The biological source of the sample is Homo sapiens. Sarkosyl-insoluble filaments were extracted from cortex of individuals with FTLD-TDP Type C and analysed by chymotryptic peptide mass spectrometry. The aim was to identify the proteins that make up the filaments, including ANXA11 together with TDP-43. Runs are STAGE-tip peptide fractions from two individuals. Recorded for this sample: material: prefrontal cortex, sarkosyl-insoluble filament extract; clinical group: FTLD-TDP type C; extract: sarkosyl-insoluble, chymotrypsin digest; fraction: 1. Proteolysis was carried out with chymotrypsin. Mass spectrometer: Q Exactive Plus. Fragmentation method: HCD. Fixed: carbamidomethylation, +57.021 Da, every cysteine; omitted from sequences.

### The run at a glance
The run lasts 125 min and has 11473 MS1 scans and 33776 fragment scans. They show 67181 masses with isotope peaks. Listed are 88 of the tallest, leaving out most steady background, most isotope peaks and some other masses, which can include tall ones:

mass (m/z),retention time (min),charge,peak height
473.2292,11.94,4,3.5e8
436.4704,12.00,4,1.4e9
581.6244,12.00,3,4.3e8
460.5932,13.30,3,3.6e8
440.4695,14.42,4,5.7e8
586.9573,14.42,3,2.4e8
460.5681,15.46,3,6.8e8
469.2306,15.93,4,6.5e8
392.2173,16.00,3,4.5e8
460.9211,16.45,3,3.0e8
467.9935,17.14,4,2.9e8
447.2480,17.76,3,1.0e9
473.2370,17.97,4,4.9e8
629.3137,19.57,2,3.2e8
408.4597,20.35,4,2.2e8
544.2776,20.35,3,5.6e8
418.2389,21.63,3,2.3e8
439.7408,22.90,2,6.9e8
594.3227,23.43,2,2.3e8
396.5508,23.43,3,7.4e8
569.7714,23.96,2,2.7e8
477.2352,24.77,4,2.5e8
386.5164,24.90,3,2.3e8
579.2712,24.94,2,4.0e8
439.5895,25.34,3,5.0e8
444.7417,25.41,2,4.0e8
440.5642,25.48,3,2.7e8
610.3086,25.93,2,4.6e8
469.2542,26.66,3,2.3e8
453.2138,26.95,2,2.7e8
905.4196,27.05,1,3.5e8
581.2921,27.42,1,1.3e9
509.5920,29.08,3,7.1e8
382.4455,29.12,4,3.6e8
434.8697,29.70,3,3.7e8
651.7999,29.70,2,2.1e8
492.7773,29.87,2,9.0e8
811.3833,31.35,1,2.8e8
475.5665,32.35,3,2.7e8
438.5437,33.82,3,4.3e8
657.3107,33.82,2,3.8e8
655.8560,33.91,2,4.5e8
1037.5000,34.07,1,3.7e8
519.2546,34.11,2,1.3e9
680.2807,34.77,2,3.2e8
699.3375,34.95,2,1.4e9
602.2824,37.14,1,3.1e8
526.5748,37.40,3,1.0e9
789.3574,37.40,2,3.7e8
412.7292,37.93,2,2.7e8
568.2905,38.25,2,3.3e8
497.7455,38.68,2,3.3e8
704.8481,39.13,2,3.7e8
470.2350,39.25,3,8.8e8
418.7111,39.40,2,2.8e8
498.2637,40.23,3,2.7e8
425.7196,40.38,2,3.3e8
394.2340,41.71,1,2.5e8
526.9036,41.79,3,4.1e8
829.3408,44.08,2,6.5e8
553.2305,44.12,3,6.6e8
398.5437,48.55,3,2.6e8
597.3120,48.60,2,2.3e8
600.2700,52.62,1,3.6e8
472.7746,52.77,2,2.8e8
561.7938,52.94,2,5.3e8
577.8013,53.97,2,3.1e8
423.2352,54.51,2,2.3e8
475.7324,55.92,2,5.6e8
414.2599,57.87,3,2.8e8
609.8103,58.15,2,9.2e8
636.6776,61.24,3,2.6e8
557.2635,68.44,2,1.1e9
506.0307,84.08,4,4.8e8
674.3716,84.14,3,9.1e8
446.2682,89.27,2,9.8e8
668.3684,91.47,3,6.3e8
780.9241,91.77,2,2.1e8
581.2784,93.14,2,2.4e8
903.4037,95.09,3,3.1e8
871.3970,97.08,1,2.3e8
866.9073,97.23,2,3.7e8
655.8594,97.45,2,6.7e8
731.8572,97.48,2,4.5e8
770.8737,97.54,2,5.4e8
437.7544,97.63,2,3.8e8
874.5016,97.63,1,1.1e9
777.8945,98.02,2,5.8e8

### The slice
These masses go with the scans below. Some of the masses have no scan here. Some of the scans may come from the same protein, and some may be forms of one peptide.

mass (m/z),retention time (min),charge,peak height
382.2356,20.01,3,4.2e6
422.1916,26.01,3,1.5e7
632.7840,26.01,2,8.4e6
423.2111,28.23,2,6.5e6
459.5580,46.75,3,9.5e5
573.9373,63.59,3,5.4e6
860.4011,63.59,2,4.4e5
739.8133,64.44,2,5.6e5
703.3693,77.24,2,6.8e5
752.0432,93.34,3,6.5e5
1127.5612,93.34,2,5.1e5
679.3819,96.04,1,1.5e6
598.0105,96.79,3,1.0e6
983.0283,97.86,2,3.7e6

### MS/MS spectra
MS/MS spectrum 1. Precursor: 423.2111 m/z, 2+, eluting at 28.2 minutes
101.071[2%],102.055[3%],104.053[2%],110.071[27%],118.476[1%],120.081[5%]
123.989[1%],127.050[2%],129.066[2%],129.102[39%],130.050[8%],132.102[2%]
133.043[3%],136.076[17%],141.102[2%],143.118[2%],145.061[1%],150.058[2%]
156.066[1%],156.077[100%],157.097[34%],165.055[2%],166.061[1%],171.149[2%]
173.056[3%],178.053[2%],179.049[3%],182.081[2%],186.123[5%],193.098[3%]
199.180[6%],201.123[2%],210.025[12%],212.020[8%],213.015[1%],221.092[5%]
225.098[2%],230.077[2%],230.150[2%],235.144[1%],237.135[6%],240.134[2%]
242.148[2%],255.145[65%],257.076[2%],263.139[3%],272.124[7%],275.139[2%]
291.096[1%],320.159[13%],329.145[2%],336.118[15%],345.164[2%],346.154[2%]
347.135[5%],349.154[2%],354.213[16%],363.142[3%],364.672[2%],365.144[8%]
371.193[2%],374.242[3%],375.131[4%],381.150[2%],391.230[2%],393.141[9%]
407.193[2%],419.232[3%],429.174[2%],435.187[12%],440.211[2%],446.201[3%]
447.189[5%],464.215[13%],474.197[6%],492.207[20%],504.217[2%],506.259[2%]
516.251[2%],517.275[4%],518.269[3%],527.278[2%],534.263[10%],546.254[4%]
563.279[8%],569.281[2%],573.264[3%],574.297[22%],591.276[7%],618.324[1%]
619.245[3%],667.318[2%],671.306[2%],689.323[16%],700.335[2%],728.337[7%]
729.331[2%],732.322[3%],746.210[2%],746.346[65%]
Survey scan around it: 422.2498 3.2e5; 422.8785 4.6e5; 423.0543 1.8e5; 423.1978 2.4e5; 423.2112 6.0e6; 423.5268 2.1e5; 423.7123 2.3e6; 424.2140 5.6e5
Fragment annotation:
156.077	y1
255.145	y2
746.346	y7
129.102	a2
157.097	b2
110.071	imm H
574.297	y5
492.207	b5
136.076	imm Y
354.213	y3
689.323	y6
336.118	internal DGY
320.159	internal GYV
464.215	a5
435.187	internal DGYV
393.141	internal GDGY
563.279	a6
728.337	y7-H2O
591.276	b6
272.124	b3
474.197	b5-H2O
237.135	y2-H2O
221.092	internal GY
517.275	y4
573.264	b6-H2O
263.139	internal YV
419.232	internal GYVV
173.056	internal GD
193.098	internal GY-CO
230.077	internal GDG
329.145	b4
345.164	y6++
364.672	y7-H2O++
235.144	internal YV-CO
145.061	internal GD-CO
Hits:
1. VGDGYVVH (confidence 99%)
Protein: Phospholipase A and acyltransferase 3 (PLAAT3, P53816) (or a close relative)

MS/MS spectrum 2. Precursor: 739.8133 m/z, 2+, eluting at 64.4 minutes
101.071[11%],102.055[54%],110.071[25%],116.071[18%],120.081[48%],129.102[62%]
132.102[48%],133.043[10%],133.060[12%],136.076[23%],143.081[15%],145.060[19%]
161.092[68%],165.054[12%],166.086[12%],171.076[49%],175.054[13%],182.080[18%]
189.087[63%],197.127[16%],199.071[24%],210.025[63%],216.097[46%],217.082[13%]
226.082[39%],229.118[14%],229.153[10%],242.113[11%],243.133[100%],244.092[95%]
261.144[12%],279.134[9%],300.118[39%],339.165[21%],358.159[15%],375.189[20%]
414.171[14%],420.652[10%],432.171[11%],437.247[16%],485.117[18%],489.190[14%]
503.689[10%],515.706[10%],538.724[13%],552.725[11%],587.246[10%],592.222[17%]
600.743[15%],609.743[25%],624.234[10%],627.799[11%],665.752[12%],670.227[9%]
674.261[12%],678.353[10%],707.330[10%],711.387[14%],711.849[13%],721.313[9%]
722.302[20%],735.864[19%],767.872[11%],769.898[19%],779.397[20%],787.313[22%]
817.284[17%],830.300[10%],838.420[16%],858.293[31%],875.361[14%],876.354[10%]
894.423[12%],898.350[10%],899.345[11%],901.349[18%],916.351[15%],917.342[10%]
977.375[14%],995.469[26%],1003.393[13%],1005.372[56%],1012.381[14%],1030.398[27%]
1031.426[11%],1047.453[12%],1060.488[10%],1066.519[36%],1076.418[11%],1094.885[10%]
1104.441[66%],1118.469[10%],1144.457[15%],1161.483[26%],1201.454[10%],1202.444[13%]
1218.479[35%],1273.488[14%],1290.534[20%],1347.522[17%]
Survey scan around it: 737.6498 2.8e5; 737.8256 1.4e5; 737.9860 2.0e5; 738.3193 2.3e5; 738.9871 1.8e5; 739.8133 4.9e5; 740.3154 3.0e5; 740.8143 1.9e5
Fragment annotation:
243.133	y2-H2O
161.092	a2
1104.441	b9
189.087	b2
1005.372	b8
102.055	imm E
171.076	b2-H2O
120.081	imm F
132.102	y1
300.118	b3-H2O
1218.479	b10
858.293	b7
1161.483	y9
110.071	imm H
609.743	b10++
375.189	y3
1290.534	y10
1347.522	b11
358.159	y3-NH3
600.743	b10-H2O++
1144.457	y9-NH3
977.375	a8
261.144	y2
1047.453	y8
674.261	b11++
665.752	b11-NH3++
432.171	b4
552.725	b9++
133.043	imm C(cam)
420.652	b7-H2O++
1201.454	b10-NH3
Hits:
1. TSENCEHFVNEL (confidence 99%)
Protein: Phospholipase A and acyltransferase 3 (PLAAT3, P53816)

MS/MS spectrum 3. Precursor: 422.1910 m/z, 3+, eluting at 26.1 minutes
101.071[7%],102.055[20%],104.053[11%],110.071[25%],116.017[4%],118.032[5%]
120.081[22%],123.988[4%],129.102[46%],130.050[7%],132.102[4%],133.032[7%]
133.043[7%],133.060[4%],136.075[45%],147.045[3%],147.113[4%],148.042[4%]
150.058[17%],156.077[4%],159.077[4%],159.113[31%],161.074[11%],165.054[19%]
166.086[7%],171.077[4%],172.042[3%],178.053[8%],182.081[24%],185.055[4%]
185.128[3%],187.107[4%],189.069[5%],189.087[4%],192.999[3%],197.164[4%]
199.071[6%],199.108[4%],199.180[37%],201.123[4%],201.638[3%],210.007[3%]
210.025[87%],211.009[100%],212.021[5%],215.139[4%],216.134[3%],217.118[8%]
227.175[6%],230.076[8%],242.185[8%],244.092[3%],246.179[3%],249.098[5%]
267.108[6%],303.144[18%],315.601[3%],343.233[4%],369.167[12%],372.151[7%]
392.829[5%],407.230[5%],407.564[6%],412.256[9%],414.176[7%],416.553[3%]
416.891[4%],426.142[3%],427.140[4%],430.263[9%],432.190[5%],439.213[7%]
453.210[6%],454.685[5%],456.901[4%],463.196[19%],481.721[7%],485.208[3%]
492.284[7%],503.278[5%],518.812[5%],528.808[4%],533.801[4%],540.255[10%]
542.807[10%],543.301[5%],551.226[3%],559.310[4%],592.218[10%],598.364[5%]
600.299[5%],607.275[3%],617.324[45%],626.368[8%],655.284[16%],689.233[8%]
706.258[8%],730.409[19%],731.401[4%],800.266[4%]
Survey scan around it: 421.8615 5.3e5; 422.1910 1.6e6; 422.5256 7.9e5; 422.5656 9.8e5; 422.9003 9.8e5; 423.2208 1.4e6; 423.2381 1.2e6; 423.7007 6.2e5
Fragment annotation:
110.071	imm H
120.081	imm F
102.055	imm E
303.144	y2
592.218	y4
430.263	b4
412.256	b4-H2O
706.258	y5
689.233	y5-NH3
242.185	b2
414.176	y3-H2O
166.086	y1
481.721	b8++
133.043	imm C(cam)
432.190	y3
559.310	b5
343.233	b3
Hits:
1. KLTSENCEHF (confidence 90%)
Protein: Phospholipase A and acyltransferase 3 (PLAAT3, P53816)

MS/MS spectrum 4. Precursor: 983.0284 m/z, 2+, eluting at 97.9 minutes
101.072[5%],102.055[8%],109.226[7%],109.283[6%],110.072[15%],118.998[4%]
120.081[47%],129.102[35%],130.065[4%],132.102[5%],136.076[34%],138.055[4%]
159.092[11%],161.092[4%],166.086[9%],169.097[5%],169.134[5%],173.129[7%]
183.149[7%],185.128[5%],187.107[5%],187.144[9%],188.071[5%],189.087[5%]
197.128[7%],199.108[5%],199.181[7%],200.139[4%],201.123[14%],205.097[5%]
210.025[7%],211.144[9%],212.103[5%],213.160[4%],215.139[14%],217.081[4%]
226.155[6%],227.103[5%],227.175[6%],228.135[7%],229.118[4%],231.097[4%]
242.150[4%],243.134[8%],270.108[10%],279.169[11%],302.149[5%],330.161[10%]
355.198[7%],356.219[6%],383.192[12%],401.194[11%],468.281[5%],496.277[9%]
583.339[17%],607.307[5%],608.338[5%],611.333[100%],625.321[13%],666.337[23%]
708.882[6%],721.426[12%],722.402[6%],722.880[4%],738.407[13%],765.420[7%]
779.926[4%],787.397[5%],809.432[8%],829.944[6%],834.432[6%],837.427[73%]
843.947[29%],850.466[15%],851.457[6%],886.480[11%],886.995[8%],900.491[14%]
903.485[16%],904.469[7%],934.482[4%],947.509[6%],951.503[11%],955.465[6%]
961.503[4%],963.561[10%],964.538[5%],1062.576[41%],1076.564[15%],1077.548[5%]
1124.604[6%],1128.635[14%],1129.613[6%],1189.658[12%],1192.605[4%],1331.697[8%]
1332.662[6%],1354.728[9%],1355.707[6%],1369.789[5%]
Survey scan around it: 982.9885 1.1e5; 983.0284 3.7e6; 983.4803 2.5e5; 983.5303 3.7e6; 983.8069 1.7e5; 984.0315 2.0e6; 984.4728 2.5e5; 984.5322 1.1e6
Fragment annotation:
611.333	b5
837.427	b7
120.081	imm F
1062.576	b9
843.947	b15++
666.337	b12++
583.339	a5
903.485	y8
900.491	b16++
201.123	internal DL-CO
215.139	internal IE-CO
1128.635	y10
625.321	internal PGDLIE
383.192	b3-H2O
401.194	b3
279.169	y2
330.161	b2
270.108	internal PGD
496.277	internal PGDLI
1354.728	y12
211.144	internal PI
166.086	y1
102.055	imm E
809.432	a7
1331.697	b12
243.134	internal IE
199.181	internal LI-CO
183.149	internal PI-CO
355.198	internal EPK
226.155	internal PK
227.175	internal LI
356.219	internal LIE
608.338	internal PKPGDL
169.097	internal AP
199.108	internal PE-CO
227.103	internal PE
229.118	internal DL
722.880	b13++
934.482	b8
Hits:
1. (+42.01)-MRAPIPEPKPGDLIEIF (confidence 99%)
Protein: Phospholipase A and acyltransferase 3 (PLAAT3, P53816)

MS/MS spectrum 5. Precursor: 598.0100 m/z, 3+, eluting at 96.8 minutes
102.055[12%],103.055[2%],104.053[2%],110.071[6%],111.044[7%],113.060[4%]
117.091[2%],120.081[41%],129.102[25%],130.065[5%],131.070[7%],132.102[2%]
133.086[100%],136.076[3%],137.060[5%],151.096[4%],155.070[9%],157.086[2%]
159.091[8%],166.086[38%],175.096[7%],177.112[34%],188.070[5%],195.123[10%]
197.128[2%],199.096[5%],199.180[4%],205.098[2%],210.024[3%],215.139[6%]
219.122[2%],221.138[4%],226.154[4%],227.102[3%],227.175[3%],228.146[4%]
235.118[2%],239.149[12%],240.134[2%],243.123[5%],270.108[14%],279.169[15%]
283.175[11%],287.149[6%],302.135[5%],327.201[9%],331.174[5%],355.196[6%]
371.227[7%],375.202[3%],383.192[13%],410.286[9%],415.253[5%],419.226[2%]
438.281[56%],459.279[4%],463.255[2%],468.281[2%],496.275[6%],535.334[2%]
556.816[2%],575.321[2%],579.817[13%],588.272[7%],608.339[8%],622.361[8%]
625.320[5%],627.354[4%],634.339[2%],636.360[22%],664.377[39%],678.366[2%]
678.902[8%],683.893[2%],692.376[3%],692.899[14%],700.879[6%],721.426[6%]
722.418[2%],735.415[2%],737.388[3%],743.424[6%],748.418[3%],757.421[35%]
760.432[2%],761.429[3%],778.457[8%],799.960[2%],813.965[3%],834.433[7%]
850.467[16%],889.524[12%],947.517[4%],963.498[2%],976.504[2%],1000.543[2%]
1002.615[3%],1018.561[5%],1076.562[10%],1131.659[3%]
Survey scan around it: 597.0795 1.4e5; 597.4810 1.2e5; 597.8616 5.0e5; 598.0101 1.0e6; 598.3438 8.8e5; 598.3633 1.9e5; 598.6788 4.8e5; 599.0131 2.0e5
Relative to scan 4, the neutral mass is about 173.03 Da lighter. The peaks in common include that scan's y1 and y2. Shifted by that mass, divided by the ion's charge: scan 4's b7 to 664.377 (b6 here), b9 to 889.524 (b8 here), b12++ to 579.817 (b11++ here), b13++ to 636.360 (b12++ here), b15++ to 757.421 (b14++ here).
Fragment annotation:
438.281	b4
120.081	imm F
664.377	b6
166.086	y1
757.421	b14++
636.360	b12++
279.169	y2
692.899	b13++
270.108	internal PGD
383.192	internal PGDL
579.817	b11++
102.055	imm E
889.524	b8
283.175	internal KPG
410.286	a4
608.339	internal PKPGDL
743.424	b7-H2O
355.196	internal EPK
496.275	internal PGDLI
625.320	internal PGDLIE
228.146	b2
627.354	b12-H2O++
748.418	b14-H2O++
761.429	b7
813.965	b15++
683.893	b13-H2O++
535.334	b5
Hits:
1. RAPIPEPKPGDLIEIF (confidence 90%)
Protein: Phospholipase A and acyltransferase 3 (PLAAT3, P53816)

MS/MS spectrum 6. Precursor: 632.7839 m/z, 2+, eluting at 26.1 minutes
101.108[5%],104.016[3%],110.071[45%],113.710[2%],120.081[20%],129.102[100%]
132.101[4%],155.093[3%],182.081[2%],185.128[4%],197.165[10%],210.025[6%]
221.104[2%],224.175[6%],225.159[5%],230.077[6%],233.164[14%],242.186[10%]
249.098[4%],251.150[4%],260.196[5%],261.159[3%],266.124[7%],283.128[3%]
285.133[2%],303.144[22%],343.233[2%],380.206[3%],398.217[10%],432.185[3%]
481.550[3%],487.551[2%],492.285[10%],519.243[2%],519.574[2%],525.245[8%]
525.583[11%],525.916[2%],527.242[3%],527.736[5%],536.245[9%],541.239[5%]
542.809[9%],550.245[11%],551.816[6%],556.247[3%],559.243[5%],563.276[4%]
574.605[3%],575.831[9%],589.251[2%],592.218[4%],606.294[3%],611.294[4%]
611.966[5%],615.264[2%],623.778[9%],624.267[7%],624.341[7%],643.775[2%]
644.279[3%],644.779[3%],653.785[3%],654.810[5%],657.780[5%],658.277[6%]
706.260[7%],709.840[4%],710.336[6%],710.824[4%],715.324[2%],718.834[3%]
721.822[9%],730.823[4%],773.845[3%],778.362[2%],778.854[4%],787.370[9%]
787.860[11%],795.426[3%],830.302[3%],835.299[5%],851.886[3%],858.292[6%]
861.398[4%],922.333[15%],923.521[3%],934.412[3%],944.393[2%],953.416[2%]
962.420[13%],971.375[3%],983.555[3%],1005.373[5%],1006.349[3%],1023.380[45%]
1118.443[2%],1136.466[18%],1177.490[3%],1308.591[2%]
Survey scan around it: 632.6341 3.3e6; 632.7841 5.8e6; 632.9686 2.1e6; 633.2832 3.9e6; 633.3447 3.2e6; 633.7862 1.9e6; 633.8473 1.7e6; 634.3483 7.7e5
Same neutral mass as scan 3, at another charge and at about the same time. The peaks in common include that scan's b2, b3, y2, y3, y4 and y5.
Fragment annotation:
1023.380	y8
110.071	imm H
303.144	y2
120.081	imm F
1136.466	y9
922.333	y7
962.420	b8
550.245	b9++
242.186	b2
623.778	precursor-H2O++
706.260	y5
624.267	precursor-NH3++
224.175	b2-H2O
1005.373	y8-H2O
541.239	b9-H2O++
101.108	a1
835.299	y6
225.159	b2-NH3
592.218	y4
432.185	y3
1006.349	y8-NH3
285.133	y2-H2O
343.233	b3
Hits:
1. KLTSENCEHF (confidence 99%)
Protein: Phospholipase A and acyltransferase 3 (PLAAT3, P53816)

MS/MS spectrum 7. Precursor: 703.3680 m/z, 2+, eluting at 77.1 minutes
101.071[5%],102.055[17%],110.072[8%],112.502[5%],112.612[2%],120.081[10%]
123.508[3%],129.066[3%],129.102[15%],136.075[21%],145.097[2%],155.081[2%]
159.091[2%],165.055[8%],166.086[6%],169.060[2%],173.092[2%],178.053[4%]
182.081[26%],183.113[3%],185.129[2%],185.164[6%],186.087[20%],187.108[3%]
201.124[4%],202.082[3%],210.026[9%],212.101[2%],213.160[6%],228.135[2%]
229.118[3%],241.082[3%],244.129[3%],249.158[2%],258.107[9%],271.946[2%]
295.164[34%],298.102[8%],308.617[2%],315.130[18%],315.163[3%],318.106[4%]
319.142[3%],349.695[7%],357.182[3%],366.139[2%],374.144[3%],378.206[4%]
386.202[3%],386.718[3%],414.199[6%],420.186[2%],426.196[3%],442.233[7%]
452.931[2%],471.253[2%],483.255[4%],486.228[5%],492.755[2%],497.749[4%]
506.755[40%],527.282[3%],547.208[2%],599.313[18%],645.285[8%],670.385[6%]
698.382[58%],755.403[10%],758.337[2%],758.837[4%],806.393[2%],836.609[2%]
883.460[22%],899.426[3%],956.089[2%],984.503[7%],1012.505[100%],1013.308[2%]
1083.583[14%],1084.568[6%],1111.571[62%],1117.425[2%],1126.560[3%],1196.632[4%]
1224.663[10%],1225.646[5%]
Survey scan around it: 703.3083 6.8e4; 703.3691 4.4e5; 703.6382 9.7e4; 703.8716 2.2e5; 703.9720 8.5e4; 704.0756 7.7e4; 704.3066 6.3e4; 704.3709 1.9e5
Fragment annotation:
1012.505	b9
1111.571	b10
698.382	b6
506.755	b9++
295.164	y2
182.081	y1
883.460	b8
136.075	imm Y
186.087	internal GQ
315.130	internal GQE
599.313	b5
102.055	imm E
1083.583	a10
1224.663	b11
755.403	b7
258.107	internal QE
442.233	b8++
349.695	b6++
984.503	a9
670.385	a6
414.199	internal VGQE
213.160	internal LV
185.164	internal LV-CO
486.228	b4
101.071	imm Q
497.749	b9-H2O++
378.206	b7++
201.124	internal EV-CO
229.118	internal EV
Hits:
1. RAEELVGQEVLY (confidence 99%)
Protein: Phospholipase A and acyltransferase 3 (PLAAT3, P53816)

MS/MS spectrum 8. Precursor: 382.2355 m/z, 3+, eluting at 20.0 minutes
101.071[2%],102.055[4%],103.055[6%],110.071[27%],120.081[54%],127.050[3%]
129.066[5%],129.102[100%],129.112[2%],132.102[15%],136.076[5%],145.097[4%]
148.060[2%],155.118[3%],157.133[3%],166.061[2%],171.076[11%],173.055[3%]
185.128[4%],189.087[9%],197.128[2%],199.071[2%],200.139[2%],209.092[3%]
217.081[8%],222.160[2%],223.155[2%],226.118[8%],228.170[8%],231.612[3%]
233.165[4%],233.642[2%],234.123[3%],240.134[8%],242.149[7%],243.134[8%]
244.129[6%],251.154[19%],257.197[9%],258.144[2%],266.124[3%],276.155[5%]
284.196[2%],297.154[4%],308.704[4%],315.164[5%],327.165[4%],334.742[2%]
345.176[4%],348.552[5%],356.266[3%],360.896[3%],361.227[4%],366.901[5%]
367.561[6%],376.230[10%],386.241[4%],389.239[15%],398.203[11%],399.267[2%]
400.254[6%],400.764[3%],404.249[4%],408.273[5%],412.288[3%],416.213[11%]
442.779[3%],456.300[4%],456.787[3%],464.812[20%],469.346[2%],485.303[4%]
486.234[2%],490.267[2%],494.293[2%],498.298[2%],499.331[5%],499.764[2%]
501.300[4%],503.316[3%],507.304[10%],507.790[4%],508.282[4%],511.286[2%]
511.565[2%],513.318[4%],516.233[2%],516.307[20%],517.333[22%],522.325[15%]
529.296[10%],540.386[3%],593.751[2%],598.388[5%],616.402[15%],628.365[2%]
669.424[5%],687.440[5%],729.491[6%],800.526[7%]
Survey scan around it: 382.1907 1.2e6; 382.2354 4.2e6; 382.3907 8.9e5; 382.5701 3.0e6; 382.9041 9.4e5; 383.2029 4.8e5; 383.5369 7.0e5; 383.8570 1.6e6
Fragment annotation:
517.333	y4
464.812	y8++
389.239	y3
522.325	y9++
132.102	y1
616.402	y5
398.203	b4-H2O
416.213	b4
529.296	b5
376.230	precursor-H2O+++
507.304	b9++
189.087	a2
217.081	b2
243.134	y2-H2O
800.526	y7
729.491	y6
348.552	y9+++
315.164	internal DKA
598.388	y5-H2O
456.300	y8-NH3++
513.318	y9-H2O++
327.165	b3-H2O
345.176	b3
102.055	imm E
485.303	internal VKKE
308.704	y5++
501.300	a5
386.241	internal KKE
356.266	internal VKK
400.764	y7++
412.288	internal KAIV
442.779	b8++
511.286	b5-H2O
498.298	b9-H2O++
628.365	b6
284.196	internal AIV
199.071	b2-H2O
469.346	internal IVKK
Hits:
1. TDKAIVKKEL (confidence 99%)
Protein: Phospholipase A and acyltransferase 3 (PLAAT3, P53816)

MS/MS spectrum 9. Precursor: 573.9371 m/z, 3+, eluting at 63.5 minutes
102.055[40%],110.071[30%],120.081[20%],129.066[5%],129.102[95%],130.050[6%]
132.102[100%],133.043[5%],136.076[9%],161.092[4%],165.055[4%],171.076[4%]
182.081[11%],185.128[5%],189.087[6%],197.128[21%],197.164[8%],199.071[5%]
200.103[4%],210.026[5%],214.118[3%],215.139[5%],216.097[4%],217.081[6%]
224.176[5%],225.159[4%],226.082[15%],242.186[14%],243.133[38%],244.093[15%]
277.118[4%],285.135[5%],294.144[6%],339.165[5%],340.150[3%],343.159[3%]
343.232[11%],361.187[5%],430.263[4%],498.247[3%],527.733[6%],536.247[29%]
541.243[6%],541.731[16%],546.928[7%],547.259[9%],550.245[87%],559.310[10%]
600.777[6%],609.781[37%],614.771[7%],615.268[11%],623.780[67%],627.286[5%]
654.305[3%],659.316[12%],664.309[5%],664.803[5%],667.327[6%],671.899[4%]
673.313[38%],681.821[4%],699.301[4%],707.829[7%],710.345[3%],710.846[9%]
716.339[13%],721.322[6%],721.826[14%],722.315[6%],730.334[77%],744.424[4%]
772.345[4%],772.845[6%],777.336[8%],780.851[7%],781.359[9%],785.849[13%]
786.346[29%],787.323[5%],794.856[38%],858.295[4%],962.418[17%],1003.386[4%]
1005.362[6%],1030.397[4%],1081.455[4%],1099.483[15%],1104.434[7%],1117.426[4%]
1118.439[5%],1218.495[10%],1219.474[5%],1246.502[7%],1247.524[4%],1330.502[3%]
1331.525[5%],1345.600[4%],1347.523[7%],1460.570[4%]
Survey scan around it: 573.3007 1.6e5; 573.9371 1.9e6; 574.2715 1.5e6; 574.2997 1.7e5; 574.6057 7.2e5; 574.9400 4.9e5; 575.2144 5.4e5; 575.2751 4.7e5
Against scan 2, the neutral mass is about 241.18 Da heavier. Shared peaks include that scan's y1. Shifted by that mass, divided by the ion's charge: that scan's b2 to 430.263 (b4 here), b7 to 1099.483 (b9 here), b9++ to 673.313 (b11++ here), b10++ to 730.334 (b12++ here), b11++ to 794.856 (b13++ here).
Fragment annotation:
132.102	y1
550.245	b9++
730.334	b12++
623.780	b10++
102.055	imm E
794.856	b13++
673.313	b11++
243.133	y2-H2O
110.071	imm H
786.346	b13-NH3++
197.128	internal LT-H2O
120.081	imm F
962.418	b8
541.731	b9-NH3++
1099.483	b9
244.093	internal EN
226.082	internal EN-H2O
242.186	b2
721.826	b12-NH3++
785.849	b13-H2O++
615.268	b10-NH3++
343.232	b3
559.310	b5
614.771	b10-H2O++
189.087	internal TS
541.243	b9-H2O++
721.322	b12-H2O++
217.081	internal SE
199.071	internal SE-H2O
664.803	b11-NH3++
664.309	b11-H2O++
133.043	imm C(cam)
224.176	b2-H2O
215.139	internal LT
361.187	internal FVN
285.135	internal HF
216.097	internal EN-CO
430.263	b4
225.159	b2-NH3
171.076	internal TS-H2O
161.092	internal TS-CO
498.247	internal HFVN
343.159	internal VNE
214.118	internal VN
Hits:
1. KLTSENCEHFVNEL (confidence 99%)
Protein: Phospholipase A and acyltransferase 3 (PLAAT3, P53816)

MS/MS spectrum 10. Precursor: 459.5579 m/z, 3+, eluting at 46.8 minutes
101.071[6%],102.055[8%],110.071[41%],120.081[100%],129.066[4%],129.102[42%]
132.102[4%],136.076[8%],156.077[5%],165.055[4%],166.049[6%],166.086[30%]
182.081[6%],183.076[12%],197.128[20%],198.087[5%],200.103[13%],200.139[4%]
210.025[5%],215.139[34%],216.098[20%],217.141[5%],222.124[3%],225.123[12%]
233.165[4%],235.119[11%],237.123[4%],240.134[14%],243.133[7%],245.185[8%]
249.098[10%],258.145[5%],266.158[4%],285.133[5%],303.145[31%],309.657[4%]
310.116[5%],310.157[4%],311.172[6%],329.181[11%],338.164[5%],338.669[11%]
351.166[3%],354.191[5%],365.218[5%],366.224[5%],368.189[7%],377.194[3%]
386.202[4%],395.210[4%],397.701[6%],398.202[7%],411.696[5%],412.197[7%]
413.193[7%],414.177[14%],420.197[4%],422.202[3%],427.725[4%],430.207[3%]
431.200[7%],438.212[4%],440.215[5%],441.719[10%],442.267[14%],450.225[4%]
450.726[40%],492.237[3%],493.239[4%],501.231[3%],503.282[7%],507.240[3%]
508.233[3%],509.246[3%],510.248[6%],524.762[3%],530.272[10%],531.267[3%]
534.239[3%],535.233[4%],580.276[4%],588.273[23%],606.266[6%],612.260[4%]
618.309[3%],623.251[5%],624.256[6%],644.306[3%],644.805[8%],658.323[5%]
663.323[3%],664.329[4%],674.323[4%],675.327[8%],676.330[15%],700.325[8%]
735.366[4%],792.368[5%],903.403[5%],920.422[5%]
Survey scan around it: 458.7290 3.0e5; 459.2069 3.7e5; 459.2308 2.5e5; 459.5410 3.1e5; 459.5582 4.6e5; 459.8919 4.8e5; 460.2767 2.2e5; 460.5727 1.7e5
Fragment annotation:
120.081	imm F
110.071	imm H
303.145	y2
166.086	y1
414.177	y3-NH3
200.103	b2
183.076	b2-NH3
530.272	y4
102.055	imm E
644.805	y10-NH3++
700.325	b6
431.200	y3
368.189	internal QEK-H2O
413.193	y3-H2O
101.071	imm Q
792.368	y6
903.403	y7-NH3
285.133	y2-H2O
920.422	y7
440.215	b4-NH3
386.202	internal QEK
580.276	y9-H2O++
524.762	y8++
501.231	internal EKQD
644.306	y10-H2O++
Hits:
1. AQEKQDFVQHF (confidence 99%)
Protein: Farnesyl pyrophosphate synthase (FDPS, P14324)

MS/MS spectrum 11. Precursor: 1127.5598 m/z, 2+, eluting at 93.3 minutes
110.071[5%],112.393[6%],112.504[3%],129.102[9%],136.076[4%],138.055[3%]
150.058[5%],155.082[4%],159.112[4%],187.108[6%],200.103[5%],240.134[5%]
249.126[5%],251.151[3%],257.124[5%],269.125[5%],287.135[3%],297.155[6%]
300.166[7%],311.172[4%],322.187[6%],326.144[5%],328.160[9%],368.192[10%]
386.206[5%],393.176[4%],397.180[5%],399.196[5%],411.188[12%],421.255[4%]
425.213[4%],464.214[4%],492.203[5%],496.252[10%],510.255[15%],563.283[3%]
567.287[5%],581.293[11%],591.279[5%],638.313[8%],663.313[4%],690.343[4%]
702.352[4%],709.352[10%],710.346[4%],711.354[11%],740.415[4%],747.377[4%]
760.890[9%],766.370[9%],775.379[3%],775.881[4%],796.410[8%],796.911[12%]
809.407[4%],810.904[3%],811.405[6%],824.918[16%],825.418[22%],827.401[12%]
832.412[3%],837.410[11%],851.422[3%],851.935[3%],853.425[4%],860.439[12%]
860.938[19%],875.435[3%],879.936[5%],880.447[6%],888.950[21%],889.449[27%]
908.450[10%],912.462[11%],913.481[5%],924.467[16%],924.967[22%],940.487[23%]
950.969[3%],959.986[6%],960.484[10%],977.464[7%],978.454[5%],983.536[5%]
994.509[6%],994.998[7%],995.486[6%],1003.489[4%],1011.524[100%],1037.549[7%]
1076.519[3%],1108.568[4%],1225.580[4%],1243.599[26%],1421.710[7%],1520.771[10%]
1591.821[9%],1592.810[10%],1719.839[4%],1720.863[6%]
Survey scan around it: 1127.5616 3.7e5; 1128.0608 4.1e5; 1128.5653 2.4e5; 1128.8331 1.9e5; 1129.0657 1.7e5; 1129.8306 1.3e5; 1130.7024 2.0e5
Fragment annotation:
1011.524	b10
889.449	b19++ 13C
1243.599	y14
940.487	b9
924.967	b20++ 13C
825.418	b17++ 13C
888.950	b19++
860.938	b18++ 13C
924.467	b20++
824.918	b17++
510.255	internal PPSEV
411.188	internal PPSE
827.401	b8
860.439	b18++
796.911	b16++ 13C
711.354	b14++
581.293	internal PPSEVA
960.484	b21++ 13C
1520.771	b15
1591.821	b16
760.890	b15++
129.102	a2
796.410	b16++
1421.710	b14
959.986	b21++
322.187	internal HLA
187.108	internal SV
249.126	y2
110.071	imm H
983.536	a10
591.279	b6
150.058	y1
492.203	b5
257.124	internal AGAG
879.936	b19-H2O++
200.103	internal AGA
159.112	internal SV-CO
136.076	imm Y
702.352	b14-H2O++
464.214	a5
421.255	internal VHLA
1108.568	b11
663.313	y8
690.343	b7
1225.580	y14-H2O
563.283	a6
251.151	internal HL
950.969	b21-H2O++
287.135	internal GAAS
851.422	b18-H2O++
Hits:
1. VGDGYVVHLAPPSEVAGAGAASVM (confidence 99%)
Protein: Phospholipase A and acyltransferase 3 (PLAAT3, P53816)

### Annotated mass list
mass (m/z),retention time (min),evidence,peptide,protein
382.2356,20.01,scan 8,TDKAIVKKEL,PLAAT3
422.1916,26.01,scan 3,KLTSENCEHF,PLAAT3
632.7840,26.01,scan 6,KLTSENCEHF,PLAAT3
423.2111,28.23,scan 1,VGDGYVVH,PLAAT3 (or a close relative)
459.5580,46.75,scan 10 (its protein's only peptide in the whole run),AQEKQDFVQHF,FDPS (rests on one peptide)
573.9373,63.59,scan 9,KLTSENCEHFVNEL,PLAAT3
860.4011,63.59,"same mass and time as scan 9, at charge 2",KLTSENCEHFVNEL,PLAAT3
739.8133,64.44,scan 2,TSENCEHFVNEL,PLAAT3
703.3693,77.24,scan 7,RAEELVGQEVLY,PLAAT3
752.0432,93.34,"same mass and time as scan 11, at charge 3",VGDGYVVHLAPPSEVAGAGAASVM,PLAAT3
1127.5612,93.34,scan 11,VGDGYVVHLAPPSEVAGAGAASVM,PLAAT3
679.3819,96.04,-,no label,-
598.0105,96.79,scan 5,RAPIPEPKPGDLIEIF,PLAAT3
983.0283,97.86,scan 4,(+42.01)-MRAPIPEPKPGDLIEIF,PLAAT3

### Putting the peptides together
- Scans 1, 2, 3, 4, 5, 6, 7, 8, 9 and 11: 9 peptides of Phospholipase A and acyltransferase 3 (PLAAT3, P53816). These scans cover residues 1-17, 28-51, 55-64 and 95-120 of its 162 residues. 1 of the peptides could also come from a close relative.